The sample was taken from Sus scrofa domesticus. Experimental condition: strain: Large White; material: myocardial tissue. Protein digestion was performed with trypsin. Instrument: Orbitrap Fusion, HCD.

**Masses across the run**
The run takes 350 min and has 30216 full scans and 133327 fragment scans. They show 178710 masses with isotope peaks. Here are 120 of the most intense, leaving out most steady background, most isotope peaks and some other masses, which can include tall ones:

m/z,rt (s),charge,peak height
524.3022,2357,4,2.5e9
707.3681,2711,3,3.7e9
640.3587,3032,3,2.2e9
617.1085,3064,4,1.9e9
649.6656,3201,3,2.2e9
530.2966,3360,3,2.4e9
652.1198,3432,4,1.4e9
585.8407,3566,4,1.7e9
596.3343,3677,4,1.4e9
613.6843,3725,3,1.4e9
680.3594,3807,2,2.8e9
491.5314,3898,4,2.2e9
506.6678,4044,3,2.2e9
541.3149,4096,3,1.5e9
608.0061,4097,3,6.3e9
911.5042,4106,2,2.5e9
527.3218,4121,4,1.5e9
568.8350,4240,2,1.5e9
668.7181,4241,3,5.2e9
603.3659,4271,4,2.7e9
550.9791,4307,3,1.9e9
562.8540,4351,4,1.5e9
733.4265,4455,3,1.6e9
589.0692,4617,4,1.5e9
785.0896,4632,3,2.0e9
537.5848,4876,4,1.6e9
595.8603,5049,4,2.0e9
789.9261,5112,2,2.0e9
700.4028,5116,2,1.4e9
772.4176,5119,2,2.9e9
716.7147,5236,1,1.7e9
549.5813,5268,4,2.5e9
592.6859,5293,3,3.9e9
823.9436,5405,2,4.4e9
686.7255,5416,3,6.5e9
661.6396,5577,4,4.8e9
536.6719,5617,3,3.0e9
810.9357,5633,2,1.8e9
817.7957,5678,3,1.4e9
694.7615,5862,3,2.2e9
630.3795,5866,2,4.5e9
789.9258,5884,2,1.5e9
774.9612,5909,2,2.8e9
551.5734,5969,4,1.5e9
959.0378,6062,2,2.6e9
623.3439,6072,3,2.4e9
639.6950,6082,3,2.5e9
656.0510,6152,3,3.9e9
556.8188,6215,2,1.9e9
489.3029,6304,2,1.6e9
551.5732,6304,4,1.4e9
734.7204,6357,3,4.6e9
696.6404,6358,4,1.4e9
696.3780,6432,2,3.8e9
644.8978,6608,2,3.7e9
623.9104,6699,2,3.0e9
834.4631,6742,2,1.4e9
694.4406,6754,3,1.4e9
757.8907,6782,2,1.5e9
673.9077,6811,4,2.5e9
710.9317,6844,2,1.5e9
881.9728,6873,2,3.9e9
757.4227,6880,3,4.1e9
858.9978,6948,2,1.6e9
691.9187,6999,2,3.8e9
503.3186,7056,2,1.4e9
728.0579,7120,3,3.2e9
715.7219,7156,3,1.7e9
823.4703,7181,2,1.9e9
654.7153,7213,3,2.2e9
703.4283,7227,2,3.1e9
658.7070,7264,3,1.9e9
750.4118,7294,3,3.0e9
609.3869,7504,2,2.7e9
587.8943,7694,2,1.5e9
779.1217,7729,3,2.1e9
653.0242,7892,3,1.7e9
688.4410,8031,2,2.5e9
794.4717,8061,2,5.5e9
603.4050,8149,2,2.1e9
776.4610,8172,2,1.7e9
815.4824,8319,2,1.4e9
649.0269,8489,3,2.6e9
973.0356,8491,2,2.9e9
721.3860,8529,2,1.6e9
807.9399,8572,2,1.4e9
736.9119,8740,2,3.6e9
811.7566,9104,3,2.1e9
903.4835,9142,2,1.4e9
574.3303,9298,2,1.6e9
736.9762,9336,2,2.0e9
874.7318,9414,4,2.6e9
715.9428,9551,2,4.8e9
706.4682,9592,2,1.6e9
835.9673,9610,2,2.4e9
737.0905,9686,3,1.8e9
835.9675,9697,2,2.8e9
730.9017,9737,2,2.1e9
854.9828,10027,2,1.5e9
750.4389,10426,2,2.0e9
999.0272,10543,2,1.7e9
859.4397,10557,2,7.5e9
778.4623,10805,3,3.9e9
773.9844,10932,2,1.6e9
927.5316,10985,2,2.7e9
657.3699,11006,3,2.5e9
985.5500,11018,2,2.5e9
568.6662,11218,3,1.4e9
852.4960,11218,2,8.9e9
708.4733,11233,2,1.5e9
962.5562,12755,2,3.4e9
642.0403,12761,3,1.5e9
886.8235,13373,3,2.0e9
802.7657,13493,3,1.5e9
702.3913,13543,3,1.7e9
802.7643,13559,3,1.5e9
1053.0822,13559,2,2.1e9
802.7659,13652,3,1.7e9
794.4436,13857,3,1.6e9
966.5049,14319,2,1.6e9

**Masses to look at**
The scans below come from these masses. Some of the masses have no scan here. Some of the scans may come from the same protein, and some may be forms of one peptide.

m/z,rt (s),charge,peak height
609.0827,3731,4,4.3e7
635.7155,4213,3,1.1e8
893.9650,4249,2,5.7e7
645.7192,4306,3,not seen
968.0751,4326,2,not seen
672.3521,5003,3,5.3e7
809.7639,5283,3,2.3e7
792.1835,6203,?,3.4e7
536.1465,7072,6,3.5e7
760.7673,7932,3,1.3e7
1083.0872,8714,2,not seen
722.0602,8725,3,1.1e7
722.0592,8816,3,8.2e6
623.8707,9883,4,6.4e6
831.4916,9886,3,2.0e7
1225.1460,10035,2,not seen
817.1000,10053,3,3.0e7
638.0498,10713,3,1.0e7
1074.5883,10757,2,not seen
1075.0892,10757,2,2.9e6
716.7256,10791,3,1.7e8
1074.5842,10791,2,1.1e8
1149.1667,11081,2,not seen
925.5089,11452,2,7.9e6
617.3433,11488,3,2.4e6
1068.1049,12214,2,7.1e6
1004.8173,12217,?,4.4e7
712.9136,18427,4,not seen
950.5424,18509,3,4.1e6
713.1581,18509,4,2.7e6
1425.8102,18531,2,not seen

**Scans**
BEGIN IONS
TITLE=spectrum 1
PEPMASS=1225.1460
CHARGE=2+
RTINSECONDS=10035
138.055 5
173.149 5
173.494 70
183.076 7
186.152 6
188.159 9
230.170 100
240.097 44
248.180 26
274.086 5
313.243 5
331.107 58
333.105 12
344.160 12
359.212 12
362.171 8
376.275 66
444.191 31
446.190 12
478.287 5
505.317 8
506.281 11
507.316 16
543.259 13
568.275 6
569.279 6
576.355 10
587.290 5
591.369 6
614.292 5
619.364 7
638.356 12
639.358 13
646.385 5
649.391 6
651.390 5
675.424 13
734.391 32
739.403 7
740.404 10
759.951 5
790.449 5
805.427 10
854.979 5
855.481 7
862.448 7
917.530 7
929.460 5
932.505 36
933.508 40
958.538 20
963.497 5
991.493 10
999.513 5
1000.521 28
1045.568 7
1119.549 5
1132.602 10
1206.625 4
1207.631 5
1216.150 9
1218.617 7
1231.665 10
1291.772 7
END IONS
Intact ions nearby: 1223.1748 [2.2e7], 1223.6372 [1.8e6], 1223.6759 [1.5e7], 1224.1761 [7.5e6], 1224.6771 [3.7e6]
Peptide: [TMT6plex]-EFLDAGEQVVSSPADVAEK[TMT6plex] (confident)
Protein: 3-hydroxyisobutyrate dehydrogenase, mitochondrial (HIBADH, A0A0B8S072)
Identified fragments:
230.170: whole tag
359.212: b1
376.275: y1
478.287: a2
505.317: y2
506.281: b2
576.355: y3
591.369: a3
619.364: b3
675.424: y4
734.391: b4
790.449: y5
805.427: b5
862.448: b6
958.538: y7
963.497: y17-H2O 2+
991.493: b7
1045.568: y8
1119.549: b8
1132.602: y9
1218.617: b9
1231.665: y10

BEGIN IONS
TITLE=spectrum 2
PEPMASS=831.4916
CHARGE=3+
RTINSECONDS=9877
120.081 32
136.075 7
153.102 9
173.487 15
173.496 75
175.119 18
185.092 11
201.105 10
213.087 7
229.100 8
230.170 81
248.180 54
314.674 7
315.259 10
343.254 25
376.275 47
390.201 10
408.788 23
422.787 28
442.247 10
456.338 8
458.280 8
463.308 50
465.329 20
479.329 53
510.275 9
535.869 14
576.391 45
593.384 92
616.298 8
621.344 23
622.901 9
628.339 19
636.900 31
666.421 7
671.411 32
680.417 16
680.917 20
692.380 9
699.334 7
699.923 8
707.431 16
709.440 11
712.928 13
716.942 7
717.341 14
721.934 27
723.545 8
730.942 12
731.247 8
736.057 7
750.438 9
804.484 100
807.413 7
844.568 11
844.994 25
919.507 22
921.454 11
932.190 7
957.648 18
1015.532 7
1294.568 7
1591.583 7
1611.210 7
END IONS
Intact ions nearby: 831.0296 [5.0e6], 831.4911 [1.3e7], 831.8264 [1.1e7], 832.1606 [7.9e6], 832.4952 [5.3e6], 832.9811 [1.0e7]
Peptide: [TMT6plex]-K[TMT6plex]GSLLIDSSTIDPMISK[TMT6plex] (confident)
Protein: 3-hydroxyisobutyrate dehydrogenase, mitochondrial (HIBADH, A0A0B8S072)
Identified fragments:
185.092: internal DP-CO
201.105: internal PM-CO
213.087: internal DP
229.100: internal PM
230.170: whole tag
376.275: y1
422.787: b4 2+
463.308: y2
479.329: b5 2+
535.869: b6 2+
576.391: y3
593.384: b7 2+
636.900: b8 2+
671.411: b9-H2O 2+
680.417: b9 2+
680.917: b9 2+ 13C
707.431: y4
721.934: b10-H2O 2+
730.942: b10 2+
804.484: y5
844.568: b4
844.994: b12 2+
919.507: y6
957.648: b5

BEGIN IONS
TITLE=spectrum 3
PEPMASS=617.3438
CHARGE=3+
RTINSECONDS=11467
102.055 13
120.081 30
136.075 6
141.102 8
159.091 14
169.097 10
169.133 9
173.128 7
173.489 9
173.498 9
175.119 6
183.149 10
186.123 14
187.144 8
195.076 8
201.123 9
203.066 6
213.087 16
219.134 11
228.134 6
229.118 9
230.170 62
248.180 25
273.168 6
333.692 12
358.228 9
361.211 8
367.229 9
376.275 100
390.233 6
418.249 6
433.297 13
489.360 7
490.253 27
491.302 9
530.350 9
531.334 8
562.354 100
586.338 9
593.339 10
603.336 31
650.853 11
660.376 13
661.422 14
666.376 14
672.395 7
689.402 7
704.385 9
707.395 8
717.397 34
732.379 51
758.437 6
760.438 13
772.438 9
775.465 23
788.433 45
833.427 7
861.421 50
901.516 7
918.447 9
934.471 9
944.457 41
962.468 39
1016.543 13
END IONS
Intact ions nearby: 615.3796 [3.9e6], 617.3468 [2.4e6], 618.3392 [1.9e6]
Peptide: [TMT6plex]-MELEETINVWK[TMT6plex] (confident)
Protein: NADH dehydrogenase [ubiquinone] 1 alpha subcomplex subunit 6 (A0A8D1W6V0)
Identified fragments:
102.055: E immonium
159.091: W immonium
228.134: internal IN
230.170: whole tag
273.168: y2-NH3 2+
361.211: b1
376.275: y1
490.253: b2
562.354: y2
603.336: b3
661.422: y3
704.385: a4
732.379: b4
758.437: y4-NH3
775.465: y4
833.427: a5
861.421: b5
934.471: a6
944.457: b6-H2O
962.468: b6

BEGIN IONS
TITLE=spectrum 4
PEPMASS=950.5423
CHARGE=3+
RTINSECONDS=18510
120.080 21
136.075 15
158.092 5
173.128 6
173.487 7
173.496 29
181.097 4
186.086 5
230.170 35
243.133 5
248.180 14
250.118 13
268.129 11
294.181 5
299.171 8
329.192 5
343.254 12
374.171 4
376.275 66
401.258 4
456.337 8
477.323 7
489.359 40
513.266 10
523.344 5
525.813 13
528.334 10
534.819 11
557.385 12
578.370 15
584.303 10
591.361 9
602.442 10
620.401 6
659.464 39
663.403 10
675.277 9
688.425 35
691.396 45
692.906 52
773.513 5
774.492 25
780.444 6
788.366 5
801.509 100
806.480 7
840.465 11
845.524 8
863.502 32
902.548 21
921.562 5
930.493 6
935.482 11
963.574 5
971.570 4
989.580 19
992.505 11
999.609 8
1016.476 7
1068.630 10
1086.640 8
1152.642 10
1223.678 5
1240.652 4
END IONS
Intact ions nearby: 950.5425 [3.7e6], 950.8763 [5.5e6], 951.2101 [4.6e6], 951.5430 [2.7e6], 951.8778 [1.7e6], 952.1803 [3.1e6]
Peptide: [TMT6plex]-IITMLPTSINAIEAYSGAN[Deamidated]GILK[TMT6plex] (confident)
Protein: 3-hydroxyisobutyrate dehydrogenase, mitochondrial (HIBADH, A0A0B8S072)
Identified fragments:
136.075: Y immonium
158.092: internal NA-CO
186.086: internal NA
230.170: whole tag
243.133: internal IE
299.171: internal INA
343.254: b1
376.275: y1
456.337: b2
489.359: y2
513.266: internal PTSIN
557.385: b3
584.303: internal PTSINA
602.442: y3
659.464: y4
688.425: b4
773.513: a5
774.492: y5
801.509: b5
845.524: y6
902.548: y7
971.570: y8-H2O
989.580: y8
999.609: b7
1068.630: b8-H2O
1086.640: b8
1152.642: y9
1223.678: y10

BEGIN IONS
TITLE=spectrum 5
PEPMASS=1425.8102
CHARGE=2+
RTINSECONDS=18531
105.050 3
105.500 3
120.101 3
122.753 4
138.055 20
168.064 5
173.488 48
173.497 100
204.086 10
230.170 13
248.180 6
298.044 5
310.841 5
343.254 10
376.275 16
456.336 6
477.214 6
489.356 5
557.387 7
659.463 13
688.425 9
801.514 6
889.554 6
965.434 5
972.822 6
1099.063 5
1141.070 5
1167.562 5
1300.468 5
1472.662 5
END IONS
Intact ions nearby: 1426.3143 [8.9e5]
Peptide: [TMT6plex]-IITMLPTSINAIEAYSGAN[Deamidated]GILK[TMT6plex] picked at isotope +1 (fairly confident) / [TMT6plex]-IITMLPTSIN[Deamidated]AIEAYSGANGILK[TMT6plex] picked at isotope +1 (doubtful)
Protein: 3-hydroxyisobutyrate dehydrogenase, mitochondrial (HIBADH, A0A0B8S072)
Identified fragments (best match):
230.170: whole tag
343.254: b1
376.275: y1
456.336: b2
489.356: y2
557.387: b3
659.463: y4
688.425: b4
801.514: b5

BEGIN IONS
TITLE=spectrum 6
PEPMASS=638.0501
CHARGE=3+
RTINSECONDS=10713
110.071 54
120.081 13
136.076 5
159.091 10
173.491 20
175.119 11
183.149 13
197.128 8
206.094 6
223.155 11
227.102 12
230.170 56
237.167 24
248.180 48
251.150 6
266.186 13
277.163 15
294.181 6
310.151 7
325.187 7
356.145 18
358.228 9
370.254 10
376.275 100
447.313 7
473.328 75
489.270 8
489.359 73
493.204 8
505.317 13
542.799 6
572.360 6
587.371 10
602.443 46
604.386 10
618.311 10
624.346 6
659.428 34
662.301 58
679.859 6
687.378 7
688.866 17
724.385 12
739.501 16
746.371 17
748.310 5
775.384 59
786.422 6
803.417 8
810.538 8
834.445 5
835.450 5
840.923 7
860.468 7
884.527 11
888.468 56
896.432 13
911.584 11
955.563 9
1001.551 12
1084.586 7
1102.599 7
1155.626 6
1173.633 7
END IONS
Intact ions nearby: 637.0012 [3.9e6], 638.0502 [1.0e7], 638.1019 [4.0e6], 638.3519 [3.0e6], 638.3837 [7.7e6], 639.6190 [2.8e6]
Peptide: [TMT6plex]-MGEDILITAHILK[TMT6plex] (confident)
Protein: Acyl-coenzyme A thioesterase 13 (ACOT13, A0A8D2BPI2)
Identified fragments:
110.071: H immonium
223.155: internal HI-CO
230.170: whole tag
251.150: internal HI
310.151: internal TAH
370.254: y4 2+
376.275: y1
489.359: y2
602.443: y3
662.301: b4
739.501: y4
775.384: b5
810.538: y5
860.468: a6
888.468: b6
911.584: y6
1001.551: b7
1084.586: b8-H2O
1102.599: b8
1155.626: b9-H2O
1173.633: b9

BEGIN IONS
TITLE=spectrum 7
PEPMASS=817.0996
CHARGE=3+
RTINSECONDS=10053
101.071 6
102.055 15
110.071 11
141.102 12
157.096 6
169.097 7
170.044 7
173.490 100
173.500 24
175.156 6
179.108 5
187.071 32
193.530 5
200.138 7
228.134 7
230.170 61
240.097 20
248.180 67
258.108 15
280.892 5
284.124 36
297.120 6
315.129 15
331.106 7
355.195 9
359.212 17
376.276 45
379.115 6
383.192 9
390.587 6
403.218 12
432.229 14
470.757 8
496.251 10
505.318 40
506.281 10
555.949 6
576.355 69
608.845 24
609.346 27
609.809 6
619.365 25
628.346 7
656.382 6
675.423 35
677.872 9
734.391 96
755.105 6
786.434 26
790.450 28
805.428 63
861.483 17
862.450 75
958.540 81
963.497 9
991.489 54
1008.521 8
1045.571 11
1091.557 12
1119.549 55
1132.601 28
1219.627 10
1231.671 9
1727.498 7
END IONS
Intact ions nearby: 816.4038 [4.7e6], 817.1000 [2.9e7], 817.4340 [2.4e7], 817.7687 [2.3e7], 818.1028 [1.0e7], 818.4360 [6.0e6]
Same neutral mass as scan 1, at another charge and at about the same time. The peaks in common include scan 1's y2, y3, y4, y5, y7, y8, y9 and y10.
Peptide: [TMT6plex]-EFLDAGEQVVSSPADVAEK[TMT6plex] (confident)
Protein: 3-hydroxyisobutyrate dehydrogenase, mitochondrial (HIBADH, A0A0B8S072)
Identified fragments:
101.071: Q immonium
102.055: E immonium
141.102: internal PA-CO
169.097: internal PA
187.071: internal DA
200.138: internal QV-CO
228.134: internal QV
230.170: whole tag
240.097: internal EQ-H2O
258.108: internal EQ
284.124: internal PAD
297.120: internal GEQ-H2O
315.129: internal GEQ
359.212: b1
376.276: y1
383.192: internal PADV
505.318: y2
506.281: b2
576.355: y3
619.365: b3
675.423: y4
734.391: b4
790.450: y5
805.428: b5
861.483: y6
862.450: b6
958.540: y7
963.497: y17-H2O 2+
991.489: b7
1045.571: y8
1091.557: a8
1119.549: b8
1132.601: y9
1231.671: y10

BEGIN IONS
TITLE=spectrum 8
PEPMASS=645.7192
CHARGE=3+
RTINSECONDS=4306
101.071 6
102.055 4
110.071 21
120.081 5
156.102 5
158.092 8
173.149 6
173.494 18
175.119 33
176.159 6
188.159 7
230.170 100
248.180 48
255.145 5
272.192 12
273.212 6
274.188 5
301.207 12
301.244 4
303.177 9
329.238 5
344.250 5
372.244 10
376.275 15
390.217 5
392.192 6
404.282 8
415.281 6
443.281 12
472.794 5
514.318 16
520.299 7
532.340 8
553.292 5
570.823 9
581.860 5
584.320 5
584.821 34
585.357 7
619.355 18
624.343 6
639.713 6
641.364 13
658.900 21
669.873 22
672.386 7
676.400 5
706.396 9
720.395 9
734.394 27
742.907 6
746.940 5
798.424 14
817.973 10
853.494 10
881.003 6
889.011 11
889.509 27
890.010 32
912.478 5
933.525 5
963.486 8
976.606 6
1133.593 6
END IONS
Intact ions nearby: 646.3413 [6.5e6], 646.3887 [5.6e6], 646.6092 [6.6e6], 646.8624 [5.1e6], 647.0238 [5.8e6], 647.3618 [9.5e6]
Peptide: [TMT6plex]-AAAAASTSVK[TMT6plex]PIFSR (confident)
Protein: NADH dehydrogenase [ubiquinone] 1 alpha subcomplex subunit 6 (A0A8D1W6V0)
Identified fragments:
120.081: F immonium
158.092: y1-NH3
175.119: y1
230.170: whole tag
273.212: a1
301.207: b1
344.250: a2
372.244: b2
392.192: y3-NH3
415.281: a3
443.281: b3
514.318: b4
581.860: y8 2+
585.357: b5
619.355: y5
639.713: prec-H2O 3+
658.900: b10 2+
672.386: b6
746.940: y12 2+
817.973: y14 2+
976.606: y6

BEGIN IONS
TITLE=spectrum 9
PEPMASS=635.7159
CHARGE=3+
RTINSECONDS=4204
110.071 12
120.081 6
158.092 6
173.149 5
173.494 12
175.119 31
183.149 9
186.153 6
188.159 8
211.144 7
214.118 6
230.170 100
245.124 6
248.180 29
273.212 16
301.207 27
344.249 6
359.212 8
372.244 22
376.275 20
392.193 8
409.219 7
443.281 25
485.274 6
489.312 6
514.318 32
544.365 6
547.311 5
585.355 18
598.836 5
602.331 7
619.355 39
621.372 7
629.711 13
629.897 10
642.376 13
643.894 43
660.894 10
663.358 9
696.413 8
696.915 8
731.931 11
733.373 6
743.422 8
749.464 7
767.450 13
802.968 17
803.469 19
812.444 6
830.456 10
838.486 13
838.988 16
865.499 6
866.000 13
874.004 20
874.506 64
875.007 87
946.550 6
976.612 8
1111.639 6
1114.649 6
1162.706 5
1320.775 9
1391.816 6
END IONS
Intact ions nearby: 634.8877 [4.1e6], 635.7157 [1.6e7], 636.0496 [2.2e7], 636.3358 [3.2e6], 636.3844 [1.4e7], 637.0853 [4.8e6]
Peptide: [TMT6plex]-AAAAAGTSVK[TMT6plex]PIFSR (confident)
Protein: a variant or close relative of NADH dehydrogenase [ubiquinone] 1 alpha subcomplex subunit 6 (A0A8D1W6V0)
Identified fragments:
120.081: F immonium
158.092: y1-NH3
175.119: y1
183.149: internal PI-CO
211.144: internal PI
214.118: internal AAA
230.170: whole tag
245.124: y2-NH3
273.212: a1
301.207: b1
344.249: a2
372.244: b2
392.193: y3-NH3
409.219: y3
443.281: b3
514.318: b4
544.365: internal SVK[TMT6plex]
585.355: b5
602.331: y5-NH3
619.355: y5
629.711: prec-H2O 3+
642.376: b6
643.894: b10 2+
660.894: y10 2+
696.413: y11 2+
696.915: y11 2+ 13C
731.931: y12 2+
743.422: b7
767.450: y13 2+
802.968: y14 2+
803.469: y14 2+ 13C
812.444: b8-H2O
830.456: b8
976.612: y6
1162.706: y8
1320.775: y10
1391.816: y11

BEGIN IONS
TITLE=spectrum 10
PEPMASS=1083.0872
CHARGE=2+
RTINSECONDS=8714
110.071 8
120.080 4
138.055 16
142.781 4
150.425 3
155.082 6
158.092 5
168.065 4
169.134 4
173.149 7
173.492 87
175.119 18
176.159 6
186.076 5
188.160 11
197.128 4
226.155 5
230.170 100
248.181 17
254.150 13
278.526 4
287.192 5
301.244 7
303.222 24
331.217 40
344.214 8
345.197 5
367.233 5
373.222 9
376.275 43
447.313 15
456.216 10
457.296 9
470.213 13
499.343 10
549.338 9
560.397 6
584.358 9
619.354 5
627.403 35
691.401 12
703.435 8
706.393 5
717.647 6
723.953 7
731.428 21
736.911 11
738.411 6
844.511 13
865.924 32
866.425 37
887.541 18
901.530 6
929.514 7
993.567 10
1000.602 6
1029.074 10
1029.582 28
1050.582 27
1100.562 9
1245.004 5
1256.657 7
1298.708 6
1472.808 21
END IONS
Peptide: [TMT6plex]-TPVGFIGVGNMGNPM[Oxidation]AK[TMT6plex] picked at isotope +1 (leaning) / [TMT6plex]-TPVGFIGVGNMGNP[Oxidation]MAK[TMT6plex] picked at isotope +1 (doubtful)
Same sequence; the site is what is uncertain.
Protein: 3-hydroxyisobutyrate dehydrogenase, mitochondrial (HIBADH, A0A0B8S072)
Identified fragments (best match):
120.080: F immonium
230.170: whole tag
254.150: internal PVG
303.222: a1
331.217: b1
376.275: y1
447.313: y2
499.343: a3
584.358: b4
627.403: y4-CH4SO
691.401: y4
703.435: a5
731.428: b5
844.511: b6
901.530: b7
1000.602: b8
1050.582: prec-CH4SO 2+
1256.657: y11-CH4SO

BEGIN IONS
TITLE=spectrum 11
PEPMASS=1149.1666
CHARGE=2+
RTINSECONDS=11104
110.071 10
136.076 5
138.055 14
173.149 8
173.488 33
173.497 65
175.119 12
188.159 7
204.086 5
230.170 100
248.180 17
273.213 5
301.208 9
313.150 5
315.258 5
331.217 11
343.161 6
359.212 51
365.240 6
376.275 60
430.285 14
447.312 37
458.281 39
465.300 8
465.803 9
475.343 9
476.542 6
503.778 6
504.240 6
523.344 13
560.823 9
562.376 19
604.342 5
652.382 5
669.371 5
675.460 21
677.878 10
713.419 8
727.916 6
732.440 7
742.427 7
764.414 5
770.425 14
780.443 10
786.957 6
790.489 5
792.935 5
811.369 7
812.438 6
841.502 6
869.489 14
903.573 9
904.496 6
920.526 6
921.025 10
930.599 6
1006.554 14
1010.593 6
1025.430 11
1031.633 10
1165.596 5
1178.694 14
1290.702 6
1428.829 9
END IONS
Peptide: [TMT6plex]-EVPNTVHLFQLDISVK[TMT6plex] (confident)
Protein: NADH dehydrogenase [ubiquinone] 1 alpha subcomplex subunit 6 (A0A8D1W6V0)
Identified fragments:
110.071: H immonium
230.170: whole tag
313.150: internal PNT
331.217: a1
359.212: b1
376.275: y1
430.285: a2
458.281: b2
475.343: y2
562.376: y3
669.371: b4
675.460: y4
742.427: a5
770.425: b5
790.489: y5
841.502: a6
869.489: b6
903.573: y6
920.526: y14 2+
921.025: y14 2+ 13C
1006.554: b7
1031.633: y7
1178.694: y8
1428.829: y10

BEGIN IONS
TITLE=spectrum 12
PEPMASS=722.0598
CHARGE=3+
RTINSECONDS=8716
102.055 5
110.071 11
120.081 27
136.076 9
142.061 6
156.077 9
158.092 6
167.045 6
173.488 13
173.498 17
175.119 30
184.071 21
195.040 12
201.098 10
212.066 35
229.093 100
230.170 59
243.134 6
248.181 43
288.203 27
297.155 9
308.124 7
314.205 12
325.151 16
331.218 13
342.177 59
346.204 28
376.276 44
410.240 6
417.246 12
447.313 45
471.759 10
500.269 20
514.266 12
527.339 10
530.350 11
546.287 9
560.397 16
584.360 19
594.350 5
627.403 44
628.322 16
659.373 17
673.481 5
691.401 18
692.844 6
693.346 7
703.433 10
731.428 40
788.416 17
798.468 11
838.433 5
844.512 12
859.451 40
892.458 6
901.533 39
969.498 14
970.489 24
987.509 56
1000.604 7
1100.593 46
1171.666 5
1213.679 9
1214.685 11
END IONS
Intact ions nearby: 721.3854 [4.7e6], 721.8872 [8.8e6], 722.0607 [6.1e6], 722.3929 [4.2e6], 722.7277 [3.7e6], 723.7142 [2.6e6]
Peptide: [TMT6plex]-TPVGFIGVGNMGNPM[Oxidation]AK[TMT6plex] (confident)
Protein: 3-hydroxyisobutyrate dehydrogenase, mitochondrial (HIBADH, A0A0B8S072)
Identified fragments:
120.081: F immonium
230.170: whole tag
314.205: y4-CH4SO 2+
331.218: b1
346.204: y4 2+
376.276: y1
447.313: y2
527.339: b3
530.350: y3-CH4SO
584.360: b4
594.350: y3
627.403: y4-CH4SO
691.401: y4
703.433: a5
731.428: b5
788.416: y5-NH3
798.468: y6-CH4SO
844.512: b6
901.533: b7
1000.604: b8
1171.666: b10

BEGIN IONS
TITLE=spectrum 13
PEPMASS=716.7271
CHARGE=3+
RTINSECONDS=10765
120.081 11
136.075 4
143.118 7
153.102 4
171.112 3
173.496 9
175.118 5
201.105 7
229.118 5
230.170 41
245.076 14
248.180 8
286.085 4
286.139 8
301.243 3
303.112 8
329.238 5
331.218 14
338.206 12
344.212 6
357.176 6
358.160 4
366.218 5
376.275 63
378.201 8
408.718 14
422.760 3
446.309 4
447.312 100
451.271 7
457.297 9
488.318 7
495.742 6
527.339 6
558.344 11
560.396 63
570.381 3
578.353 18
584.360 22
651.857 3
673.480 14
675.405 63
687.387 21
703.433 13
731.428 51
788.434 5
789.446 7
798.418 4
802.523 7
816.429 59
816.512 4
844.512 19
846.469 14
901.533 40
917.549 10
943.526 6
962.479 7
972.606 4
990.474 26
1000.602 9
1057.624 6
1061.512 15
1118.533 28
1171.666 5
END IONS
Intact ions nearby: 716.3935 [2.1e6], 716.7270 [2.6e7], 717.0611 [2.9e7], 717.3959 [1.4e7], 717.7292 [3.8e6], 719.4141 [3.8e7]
Relative to scan 12, this peptide measures about 16.00 Da lighter. Recurring here: scan 12's b4, b5, b6, b7, b8, b10, y1 and y2. Moved by the same mass, divided by the ion's charge: that scan's y3 to 578.353, y4 to 675.405, y4 2+ to 338.206.
Peptide: [TMT6plex]-TPVGFIGVGNMGNPMAK[TMT6plex] (confident)
Protein: 3-hydroxyisobutyrate dehydrogenase, mitochondrial (HIBADH, A0A0B8S072)
Identified fragments:
120.081: F immonium
143.118: internal IG-CO
171.112: internal IG
230.170: whole tag
303.112: internal GNM
331.218: b1
338.206: y4 2+
376.275: y1
447.312: y2
527.339: b3
578.353: y3
584.360: b4
675.405: y4
703.433: a5
731.428: b5
789.446: y5
816.512: a6
844.512: b6
846.469: y6
901.533: b7
972.606: a8
1000.602: b8
1057.624: b9
1171.666: b10

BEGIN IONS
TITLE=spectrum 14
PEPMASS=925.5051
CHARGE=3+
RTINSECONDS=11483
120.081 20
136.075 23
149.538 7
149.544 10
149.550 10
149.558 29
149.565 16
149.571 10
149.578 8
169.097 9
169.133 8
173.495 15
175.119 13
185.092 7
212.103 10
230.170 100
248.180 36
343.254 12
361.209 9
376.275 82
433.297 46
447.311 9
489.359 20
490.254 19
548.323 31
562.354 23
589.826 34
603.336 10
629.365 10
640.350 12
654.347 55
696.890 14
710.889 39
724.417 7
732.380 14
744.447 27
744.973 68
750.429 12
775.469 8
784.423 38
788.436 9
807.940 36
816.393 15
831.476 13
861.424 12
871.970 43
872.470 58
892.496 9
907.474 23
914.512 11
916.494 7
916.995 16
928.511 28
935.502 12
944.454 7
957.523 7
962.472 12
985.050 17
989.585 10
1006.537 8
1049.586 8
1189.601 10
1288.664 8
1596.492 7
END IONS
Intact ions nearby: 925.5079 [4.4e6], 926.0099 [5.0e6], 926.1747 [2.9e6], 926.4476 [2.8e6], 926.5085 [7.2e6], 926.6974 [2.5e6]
Peptide: [TMT6plex]-MELEETINVWK[TMT6plex]QRTHIMR picked at isotope +2 (leaning) / [TMT6plex]-MELEETINVWK[TMT6plex]Q[Deamidated]RTHIMR picked at isotope +1 (doubtful)
The 1 Da shift has two readings: isotope or deamidation.
Protein: NADH dehydrogenase [ubiquinone] 1 alpha subcomplex subunit 6 (A0A8D1W6V0)
Identified fragments (best match):
175.119: y1
230.170: whole tag
361.209: b1
490.254: b2
603.336: b3
732.380: b4
861.424: b5
916.494: b11 2+
916.995: b11 2+ 13C
944.454: b6-H2O
962.472: b6
1049.586: b13-H2O 2+
1189.601: b8
1288.664: b9

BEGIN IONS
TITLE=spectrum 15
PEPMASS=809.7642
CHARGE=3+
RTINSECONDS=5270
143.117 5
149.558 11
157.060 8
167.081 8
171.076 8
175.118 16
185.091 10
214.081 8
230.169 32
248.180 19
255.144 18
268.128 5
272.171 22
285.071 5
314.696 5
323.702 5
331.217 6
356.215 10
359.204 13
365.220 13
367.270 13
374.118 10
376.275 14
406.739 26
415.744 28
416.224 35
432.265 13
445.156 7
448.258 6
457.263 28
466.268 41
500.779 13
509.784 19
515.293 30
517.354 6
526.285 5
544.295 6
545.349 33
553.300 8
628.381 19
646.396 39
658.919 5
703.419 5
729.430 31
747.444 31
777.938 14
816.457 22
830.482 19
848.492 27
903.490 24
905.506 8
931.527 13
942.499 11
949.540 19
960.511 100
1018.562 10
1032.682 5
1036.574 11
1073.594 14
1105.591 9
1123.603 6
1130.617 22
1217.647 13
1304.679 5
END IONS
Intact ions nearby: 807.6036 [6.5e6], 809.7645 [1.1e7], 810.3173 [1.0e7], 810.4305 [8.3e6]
Peptide: [TMT6plex]-TTITTTTSSSSGLGSSTIVGSPR (confident)
Protein: Myeloid associated differentiation marker (MYADM, A0A8D1RZD6)
Identified fragments:
167.081: internal SP-H2O
175.118: y1
185.091: internal SP
230.169: whole tag
255.144: y2-NH3
272.171: y2
314.696: y6 2+
331.217: b1
356.215: y7-H2O 2+
359.204: y3
365.220: y7 2+
416.224: y4
432.265: b2
515.293: y5
517.354: a3
545.349: b3
628.381: y6
646.396: b4
729.430: y7
747.444: b5
816.457: y8
830.482: b6-H2O
848.492: b6
903.490: y9
931.527: b7-H2O
942.499: y10-H2O
949.540: b7
960.511: y10
1018.562: b8-H2O
1036.574: b8
1073.594: y11
1105.591: b9-H2O
1123.603: b9
1130.617: y12
1217.647: y13
1304.679: y14

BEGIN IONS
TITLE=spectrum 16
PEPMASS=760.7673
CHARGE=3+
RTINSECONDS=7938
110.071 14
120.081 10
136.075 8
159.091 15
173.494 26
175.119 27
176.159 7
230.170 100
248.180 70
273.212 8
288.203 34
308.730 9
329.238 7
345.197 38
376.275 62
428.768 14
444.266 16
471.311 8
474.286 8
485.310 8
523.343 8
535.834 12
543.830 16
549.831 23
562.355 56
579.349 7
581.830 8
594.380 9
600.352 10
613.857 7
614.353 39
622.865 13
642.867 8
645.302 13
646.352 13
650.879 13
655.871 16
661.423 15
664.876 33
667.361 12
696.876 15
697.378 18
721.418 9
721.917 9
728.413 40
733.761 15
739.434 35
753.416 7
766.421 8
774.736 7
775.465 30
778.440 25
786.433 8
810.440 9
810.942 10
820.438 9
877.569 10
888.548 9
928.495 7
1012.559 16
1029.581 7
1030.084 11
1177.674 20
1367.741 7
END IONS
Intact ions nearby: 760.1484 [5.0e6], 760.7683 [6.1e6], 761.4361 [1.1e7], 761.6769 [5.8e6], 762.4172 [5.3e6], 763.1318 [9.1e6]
Against scan 3, this peptide measures about 430.27 Da heavier. Shared peaks include scan 3's y1, y2, y3 and y4.
Peptide: [TMT6plex]-GK[TMT6plex]M[Oxidation]ELEETINVWK[TMT6plex] (confident)
Protein: NADH dehydrogenase [ubiquinone] 1 alpha subcomplex subunit 6 (A0A8D1W6V0)
Identified fragments:
159.091: W immonium
230.170: whole tag
376.275: y1
562.355: y2
581.830: b6 2+
646.352: b7 2+
661.423: y3
696.876: b8 2+
697.378: b8 2+ 13C
739.434: prec-CH4SO 3+
753.416: b9 2+
775.465: y4
810.440: b10 2+
810.942: b10 2+ 13C
888.548: y5

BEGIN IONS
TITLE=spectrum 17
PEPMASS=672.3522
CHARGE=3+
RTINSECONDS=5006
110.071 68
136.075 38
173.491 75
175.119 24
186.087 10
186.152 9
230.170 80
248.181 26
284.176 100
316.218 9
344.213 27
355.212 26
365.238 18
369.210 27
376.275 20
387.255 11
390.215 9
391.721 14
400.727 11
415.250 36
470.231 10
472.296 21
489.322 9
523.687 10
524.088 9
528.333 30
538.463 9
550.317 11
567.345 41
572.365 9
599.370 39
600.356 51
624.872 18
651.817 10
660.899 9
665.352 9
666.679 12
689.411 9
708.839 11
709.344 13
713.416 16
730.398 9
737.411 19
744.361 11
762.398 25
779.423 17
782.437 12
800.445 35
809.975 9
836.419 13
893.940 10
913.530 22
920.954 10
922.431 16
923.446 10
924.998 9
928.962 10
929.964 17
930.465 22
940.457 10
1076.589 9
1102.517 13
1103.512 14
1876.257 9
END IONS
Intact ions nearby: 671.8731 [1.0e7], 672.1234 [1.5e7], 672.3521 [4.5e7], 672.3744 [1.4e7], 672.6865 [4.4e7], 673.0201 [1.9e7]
Peptide: none found

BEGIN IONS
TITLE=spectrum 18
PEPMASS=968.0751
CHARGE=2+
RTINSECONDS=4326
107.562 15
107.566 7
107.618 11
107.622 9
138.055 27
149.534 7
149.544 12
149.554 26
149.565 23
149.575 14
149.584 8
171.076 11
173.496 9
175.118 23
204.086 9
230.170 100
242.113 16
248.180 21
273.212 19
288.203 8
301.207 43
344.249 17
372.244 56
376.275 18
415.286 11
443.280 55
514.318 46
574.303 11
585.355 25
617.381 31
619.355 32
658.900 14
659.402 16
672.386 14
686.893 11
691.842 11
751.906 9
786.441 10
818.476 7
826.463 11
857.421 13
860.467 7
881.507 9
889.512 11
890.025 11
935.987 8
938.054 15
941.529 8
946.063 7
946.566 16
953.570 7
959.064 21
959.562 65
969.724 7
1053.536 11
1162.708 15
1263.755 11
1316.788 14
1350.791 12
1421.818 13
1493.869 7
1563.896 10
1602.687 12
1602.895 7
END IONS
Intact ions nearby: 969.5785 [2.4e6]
The same neutral mass as scan 8, at another charge and at about the same time. The peaks in common include scan 8's b2, b3, b4, b5, b6, b10 2+, y1 and y5.
Peptide: [TMT6plex]-AAAAASTSVK[TMT6plex]PIFSR (confident)
Protein: NADH dehydrogenase [ubiquinone] 1 alpha subcomplex subunit 6 (A0A8D1W6V0)
Identified fragments:
175.118: y1
230.170: whole tag
273.212: a1
301.207: b1
344.249: a2
372.244: b2
415.286: a3
443.280: b3
514.318: b4
585.355: b5
619.355: y5
658.900: b10 2+
659.402: b10 2+ 13C
672.386: b6
860.467: b8
941.529: b9-H2O
959.064: prec-H2O 2+
959.562: prec-NH3 2+
1162.708: y8
1263.755: y9
1316.788: b10
1350.791: y10
1421.818: y11
1563.896: y13

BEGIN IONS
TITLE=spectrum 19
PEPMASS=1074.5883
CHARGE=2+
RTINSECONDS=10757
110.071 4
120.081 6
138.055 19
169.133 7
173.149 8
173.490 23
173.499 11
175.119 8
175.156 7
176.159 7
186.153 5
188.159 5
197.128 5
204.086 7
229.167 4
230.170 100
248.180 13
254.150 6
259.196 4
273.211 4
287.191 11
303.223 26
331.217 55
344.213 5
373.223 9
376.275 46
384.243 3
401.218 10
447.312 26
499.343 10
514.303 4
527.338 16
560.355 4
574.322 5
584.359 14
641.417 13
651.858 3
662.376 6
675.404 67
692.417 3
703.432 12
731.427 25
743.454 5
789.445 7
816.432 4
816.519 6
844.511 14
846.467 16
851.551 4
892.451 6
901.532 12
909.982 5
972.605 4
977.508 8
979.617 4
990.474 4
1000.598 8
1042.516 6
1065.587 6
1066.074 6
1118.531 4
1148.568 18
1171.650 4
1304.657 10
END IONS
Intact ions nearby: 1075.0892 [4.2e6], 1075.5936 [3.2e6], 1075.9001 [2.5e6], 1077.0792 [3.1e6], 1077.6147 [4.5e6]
Same neutral mass as scan 13, at another charge and at about the same time. Recurring here: that scan's b6, b7, b8, y1, y2, y4, y5 and y6.
Peptide: [TMT6plex]-TPVGFIGVGNMGNPMAK[TMT6plex] (confident)
Protein: 3-hydroxyisobutyrate dehydrogenase, mitochondrial (HIBADH, A0A0B8S072)
Identified fragments:
120.081: F immonium
169.133: internal PV-CO
197.128: internal PV
230.170: whole tag
254.150: internal PVG
303.223: a1
331.217: b1
376.275: y1
401.218: internal PVGF
447.312: y2
499.343: a3
514.303: internal PVGFI
527.338: b3
584.359: b4
675.404: y4
703.432: a5
731.427: b5
789.445: y5
816.519: a6
844.511: b6
846.467: y6
901.532: b7
972.605: a8
977.508: y7
1000.598: b8
1065.587: prec-H2O 2+
1066.074: prec-NH3 2+
1148.568: y9
1304.657: y11

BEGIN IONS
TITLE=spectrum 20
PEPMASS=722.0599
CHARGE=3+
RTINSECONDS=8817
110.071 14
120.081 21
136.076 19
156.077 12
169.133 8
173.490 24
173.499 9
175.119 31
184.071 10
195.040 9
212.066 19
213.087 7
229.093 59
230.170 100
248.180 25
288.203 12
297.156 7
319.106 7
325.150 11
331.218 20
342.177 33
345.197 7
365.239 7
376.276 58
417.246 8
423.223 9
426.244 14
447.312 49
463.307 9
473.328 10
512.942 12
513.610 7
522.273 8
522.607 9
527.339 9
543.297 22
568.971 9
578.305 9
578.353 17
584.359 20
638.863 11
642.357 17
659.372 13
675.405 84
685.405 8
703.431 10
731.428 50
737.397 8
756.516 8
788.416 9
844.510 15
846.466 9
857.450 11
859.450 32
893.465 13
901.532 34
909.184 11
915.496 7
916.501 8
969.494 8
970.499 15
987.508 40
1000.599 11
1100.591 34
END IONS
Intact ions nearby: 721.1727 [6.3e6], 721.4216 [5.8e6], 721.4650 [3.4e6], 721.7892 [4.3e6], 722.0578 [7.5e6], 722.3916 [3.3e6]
The same precursor as scan 12, but 2 min later. A modification may sit on another residue here, which would move the fragments between the two sites. Recurring here: that scan's b3, b4, b5, b6, b7, b8, y1 and y2.
Peptide: [TMT6plex]-TPVGFIGVGNM[Oxidation]GNPMAK[TMT6plex] (confident)
Protein: 3-hydroxyisobutyrate dehydrogenase, mitochondrial (HIBADH, A0A0B8S072)
Identified fragments:
120.081: F immonium
230.170: whole tag
319.106: internal GNM[Oxidation]
331.218: b1
376.276: y1
417.246: internal VGFI
447.312: y2
527.339: b3
578.353: y3
584.359: b4
675.405: y4
703.431: a5
731.428: b5
844.510: b6
846.466: y6
901.532: b7
1000.599: b8

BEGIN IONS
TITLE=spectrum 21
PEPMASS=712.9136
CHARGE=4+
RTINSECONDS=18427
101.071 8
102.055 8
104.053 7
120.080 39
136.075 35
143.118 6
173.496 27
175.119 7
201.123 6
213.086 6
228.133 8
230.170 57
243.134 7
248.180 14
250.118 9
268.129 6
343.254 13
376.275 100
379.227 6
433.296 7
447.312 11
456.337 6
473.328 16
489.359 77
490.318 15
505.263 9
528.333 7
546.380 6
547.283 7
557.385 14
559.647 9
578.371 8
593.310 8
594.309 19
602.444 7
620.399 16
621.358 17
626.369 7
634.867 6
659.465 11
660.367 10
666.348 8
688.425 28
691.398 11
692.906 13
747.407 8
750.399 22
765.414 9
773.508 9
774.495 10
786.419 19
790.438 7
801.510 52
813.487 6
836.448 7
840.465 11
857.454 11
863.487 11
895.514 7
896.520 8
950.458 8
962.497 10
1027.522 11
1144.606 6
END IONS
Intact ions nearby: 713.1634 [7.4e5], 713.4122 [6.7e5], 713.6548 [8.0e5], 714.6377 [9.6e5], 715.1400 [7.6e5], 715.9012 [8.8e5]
Relative to scan 4, this peptide measures about 0.98 Da lighter. Shared peaks include that scan's b2, b3, b4, b5, y1, y2, y3 and y4. Shifted by that mass: scan 4's y5 to 773.508.
Peptide: [TMT6plex]-IITMLPTSINAIEAYSGANGILK[TMT6plex] (fairly confident)
Protein: 3-hydroxyisobutyrate dehydrogenase, mitochondrial (HIBADH, A0A0B8S072)
Identified fragments:
102.055: E immonium
104.053: M immonium
136.075: Y immonium
230.170: whole tag
343.254: b1
376.275: y1
456.337: b2
489.359: y2
557.385: b3
602.444: y3
659.465: y4
688.425: b4
773.508: y5
801.510: b5

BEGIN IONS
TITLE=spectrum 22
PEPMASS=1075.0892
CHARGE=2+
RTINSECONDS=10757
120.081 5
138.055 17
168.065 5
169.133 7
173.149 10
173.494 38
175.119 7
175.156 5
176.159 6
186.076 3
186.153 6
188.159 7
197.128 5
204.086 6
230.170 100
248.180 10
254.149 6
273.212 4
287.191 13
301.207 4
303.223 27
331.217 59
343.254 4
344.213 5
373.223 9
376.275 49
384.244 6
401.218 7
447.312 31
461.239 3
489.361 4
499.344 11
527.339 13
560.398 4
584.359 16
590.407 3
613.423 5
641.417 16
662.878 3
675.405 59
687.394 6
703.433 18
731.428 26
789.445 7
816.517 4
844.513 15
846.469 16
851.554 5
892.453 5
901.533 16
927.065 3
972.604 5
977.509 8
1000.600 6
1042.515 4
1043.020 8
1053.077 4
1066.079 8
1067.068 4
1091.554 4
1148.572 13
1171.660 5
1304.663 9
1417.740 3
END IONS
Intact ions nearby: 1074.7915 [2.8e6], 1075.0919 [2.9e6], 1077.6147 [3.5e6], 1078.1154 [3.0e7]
Peptide: [TMT6plex]-TPVGFIGVGNMGNPMAK[TMT6plex] picked at isotope +1 (confident)
Protein: 3-hydroxyisobutyrate dehydrogenase, mitochondrial (HIBADH, A0A0B8S072)
Identified fragments:
120.081: F immonium
169.133: internal PV-CO
197.128: internal PV
230.170: whole tag
254.149: internal PVG
303.223: a1
331.217: b1
376.275: y1
401.218: internal PVGF
447.312: y2
499.344: a3
527.339: b3
584.359: b4
675.405: y4
703.433: a5
731.428: b5
789.445: y5
816.517: a6
844.513: b6
846.469: y6
901.533: b7
972.604: a8
977.509: y7
1000.600: b8
1066.079: prec-NH3 2+
1091.554: y8
1148.572: y9
1171.660: b10
1304.663: y11
1417.740: y12

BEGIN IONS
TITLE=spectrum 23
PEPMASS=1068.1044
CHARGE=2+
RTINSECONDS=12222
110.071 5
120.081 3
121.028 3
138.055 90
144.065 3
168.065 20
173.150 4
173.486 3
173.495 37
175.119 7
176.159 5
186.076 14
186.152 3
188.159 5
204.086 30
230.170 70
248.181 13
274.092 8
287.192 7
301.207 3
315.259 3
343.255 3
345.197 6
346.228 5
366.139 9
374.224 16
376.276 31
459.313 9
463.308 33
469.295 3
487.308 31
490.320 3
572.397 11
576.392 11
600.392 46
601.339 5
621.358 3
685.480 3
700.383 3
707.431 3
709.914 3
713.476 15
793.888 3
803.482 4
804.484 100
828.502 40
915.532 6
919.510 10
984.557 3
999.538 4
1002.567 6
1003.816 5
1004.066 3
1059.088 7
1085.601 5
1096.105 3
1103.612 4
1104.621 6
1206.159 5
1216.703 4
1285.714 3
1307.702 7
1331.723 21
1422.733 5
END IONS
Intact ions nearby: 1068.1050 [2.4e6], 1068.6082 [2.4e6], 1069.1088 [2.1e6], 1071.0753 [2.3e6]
Against scan 2, the neutral mass is about 357.26 Da lighter. Shared peaks include scan 2's y1, y2, y3, y4, y5 and y6. Shifted by that mass: scan 2's b4 to 487.308 (b3 here), b5 to 600.392 (b4 here).
Peptide: [TMT6plex]-GSLLIDSSTIDPMISK[TMT6plex] (confident)
Protein: 3-hydroxyisobutyrate dehydrogenase, mitochondrial (HIBADH, A0A0B8S072)
Identified fragments:
230.170: whole tag
287.192: b1
346.228: a2
374.224: b2
376.276: y1
459.313: a3
463.308: y2
469.295: b3-H2O
487.308: b3
572.397: a4
576.392: y3
600.392: b4
685.480: a5
707.431: y4
713.476: b5
804.484: y5
828.502: b6
915.532: b7
919.510: y6
984.557: b8-H2O
1002.567: b8
1085.601: b9-H2O
1103.612: b9
1104.621: b9 13C
1216.703: b10
1307.702: y10
1331.723: b11
1422.733: y11

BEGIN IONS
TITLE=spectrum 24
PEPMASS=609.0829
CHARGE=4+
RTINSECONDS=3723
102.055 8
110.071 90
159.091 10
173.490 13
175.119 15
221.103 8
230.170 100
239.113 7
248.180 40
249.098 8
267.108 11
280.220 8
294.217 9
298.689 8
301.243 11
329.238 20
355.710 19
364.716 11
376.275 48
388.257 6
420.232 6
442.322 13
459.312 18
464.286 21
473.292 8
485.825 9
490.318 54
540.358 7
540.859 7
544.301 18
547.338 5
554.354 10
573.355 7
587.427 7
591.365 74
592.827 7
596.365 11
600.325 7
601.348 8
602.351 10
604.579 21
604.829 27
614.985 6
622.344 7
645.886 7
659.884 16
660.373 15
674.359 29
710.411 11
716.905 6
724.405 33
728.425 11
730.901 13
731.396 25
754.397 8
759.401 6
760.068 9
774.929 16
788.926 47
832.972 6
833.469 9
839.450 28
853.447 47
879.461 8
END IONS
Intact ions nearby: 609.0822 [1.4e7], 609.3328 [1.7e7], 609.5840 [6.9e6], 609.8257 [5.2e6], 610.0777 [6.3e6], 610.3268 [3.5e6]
Peptide: [TMT6plex]-VIC[Carbamidomethyl]EMK[TMT6plex]VEEEHTNK[TMT6plex] (confident)
Protein: Acyl-coenzyme A thioesterase 13 (ACOT13, A0A8D2BPI2)
Identified fragments:
102.055: E immonium
110.071: H immonium
221.103: internal HT-H2O
230.170: whole tag
239.113: internal HT
249.098: internal EH-H2O
267.108: internal EH
301.243: a1
329.238: b1
355.710: y4-H2O 2+
364.716: y4 2+
376.275: y1
420.232: y5-H2O 2+
442.322: b2
473.292: y2-NH3
490.318: y2
573.355: y3-H2O
591.365: y3
601.348: b6-H2O 2+
602.351: b3
604.579: prec-H2O 4+
604.829: prec-NH3 4+
614.985: b11 3+
659.884: b7 2+
710.411: y4-H2O
724.405: b8 2+
728.425: y4
731.396: b4
788.926: b9 2+
839.450: y5-H2O
853.447: b10 2+

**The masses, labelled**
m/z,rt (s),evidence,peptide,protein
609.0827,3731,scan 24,[TMT6plex]-VIC[Carbamidomethyl]EMK[TMT6plex]VEEEHTNK[TMT6plex],ACOT13
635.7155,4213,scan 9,[TMT6plex]-AAAAAGTSVK[TMT6plex]PIFSR,a variant or close relative of NADH dehydrogenase [ubiquinone] 1 alpha subcomplex subunit 6 (A0A8D1W6V0)
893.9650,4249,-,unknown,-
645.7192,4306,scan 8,[TMT6plex]-AAAAASTSVK[TMT6plex]PIFSR,NADH dehydrogenase [ubiquinone] 1 alpha subcomplex subunit 6 (A0A8D1W6V0)
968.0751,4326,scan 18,[TMT6plex]-AAAAASTSVK[TMT6plex]PIFSR,NADH dehydrogenase [ubiquinone] 1 alpha subcomplex subunit 6 (A0A8D1W6V0)
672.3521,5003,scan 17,unknown,-
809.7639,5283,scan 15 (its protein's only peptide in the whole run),[TMT6plex]-TTITTTTSSSSGLGSSTIVGSPR,MYADM (rests on one peptide)
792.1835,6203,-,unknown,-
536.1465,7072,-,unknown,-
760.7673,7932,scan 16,[TMT6plex]-GK[TMT6plex]M[Oxidation]ELEETINVWK[TMT6plex],NADH dehydrogenase [ubiquinone] 1 alpha subcomplex subunit 6 (A0A8D1W6V0)
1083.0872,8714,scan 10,[TMT6plex]-TPVGFIGVGNMGNPM[Oxidation]AK[TMT6plex] picked at isotope +1 (site uncertain),HIBADH
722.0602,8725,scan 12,[TMT6plex]-TPVGFIGVGNMGNPM[Oxidation]AK[TMT6plex],HIBADH
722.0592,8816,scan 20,[TMT6plex]-TPVGFIGVGNM[Oxidation]GNPMAK[TMT6plex],HIBADH
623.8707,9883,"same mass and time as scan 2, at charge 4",[TMT6plex]-K[TMT6plex]GSLLIDSSTIDPMISK[TMT6plex],HIBADH
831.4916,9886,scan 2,[TMT6plex]-K[TMT6plex]GSLLIDSSTIDPMISK[TMT6plex],HIBADH
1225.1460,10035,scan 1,[TMT6plex]-EFLDAGEQVVSSPADVAEK[TMT6plex],HIBADH
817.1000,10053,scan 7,[TMT6plex]-EFLDAGEQVVSSPADVAEK[TMT6plex],HIBADH
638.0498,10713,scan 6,[TMT6plex]-MGEDILITAHILK[TMT6plex],ACOT13
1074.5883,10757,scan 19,[TMT6plex]-TPVGFIGVGNMGNPMAK[TMT6plex],HIBADH
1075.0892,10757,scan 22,[TMT6plex]-TPVGFIGVGNMGNPMAK[TMT6plex] picked at isotope +1,HIBADH
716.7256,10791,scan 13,[TMT6plex]-TPVGFIGVGNMGNPMAK[TMT6plex],HIBADH
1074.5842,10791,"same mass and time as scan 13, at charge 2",[TMT6plex]-TPVGFIGVGNMGNPMAK[TMT6plex],HIBADH
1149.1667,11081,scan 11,[TMT6plex]-EVPNTVHLFQLDISVK[TMT6plex],NADH dehydrogenase [ubiquinone] 1 alpha subcomplex subunit 6 (A0A8D1W6V0)
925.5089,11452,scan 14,[TMT6plex]-MELEETINVWK[TMT6plex]QRTHIMR picked at isotope +2 (uncertain),NADH dehydrogenase [ubiquinone] 1 alpha subcomplex subunit 6 (A0A8D1W6V0)
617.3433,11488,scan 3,[TMT6plex]-MELEETINVWK[TMT6plex],NADH dehydrogenase [ubiquinone] 1 alpha subcomplex subunit 6 (A0A8D1W6V0)
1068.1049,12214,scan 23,[TMT6plex]-GSLLIDSSTIDPMISK[TMT6plex],HIBADH
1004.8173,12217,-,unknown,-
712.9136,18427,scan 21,[TMT6plex]-IITMLPTSINAIEAYSGANGILK[TMT6plex],HIBADH
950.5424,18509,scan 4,[TMT6plex]-IITMLPTSINAIEAYSGAN[Deamidated]GILK[TMT6plex],HIBADH
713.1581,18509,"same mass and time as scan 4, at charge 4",[TMT6plex]-IITMLPTSINAIEAYSGAN[Deamidated]GILK[TMT6plex],HIBADH
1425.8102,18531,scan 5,[TMT6plex]-IITMLPTSINAIEAYSGAN[Deamidated]GILK[TMT6plex] picked at isotope +1,HIBADH

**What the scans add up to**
- Scans 1, 2, 4, 5, 7, 10, 12, 13, 19, 20, 21, 22 and 23: 5 peptides of 3-hydroxyisobutyrate dehydrogenase, mitochondrial (HIBADH, A0A0B8S072). These scans cover residues 40-56, 77-95, 99-121 and 125-141 of its 336 residues.
- Scans 3, 8, 9, 11, 14, 16 and 18: 6 peptides of NADH dehydrogenase [ubiquinone] 1 alpha subcomplex subunit 6 (A0A8D1W6V0) or of its close relatives.
- Scans 6 and 24: 2 peptides of Acyl-coenzyme A thioesterase 13 (ACOT13, A0A8D2BPI2). These scans cover residues 38-51 and 96-108 of its 141 residues.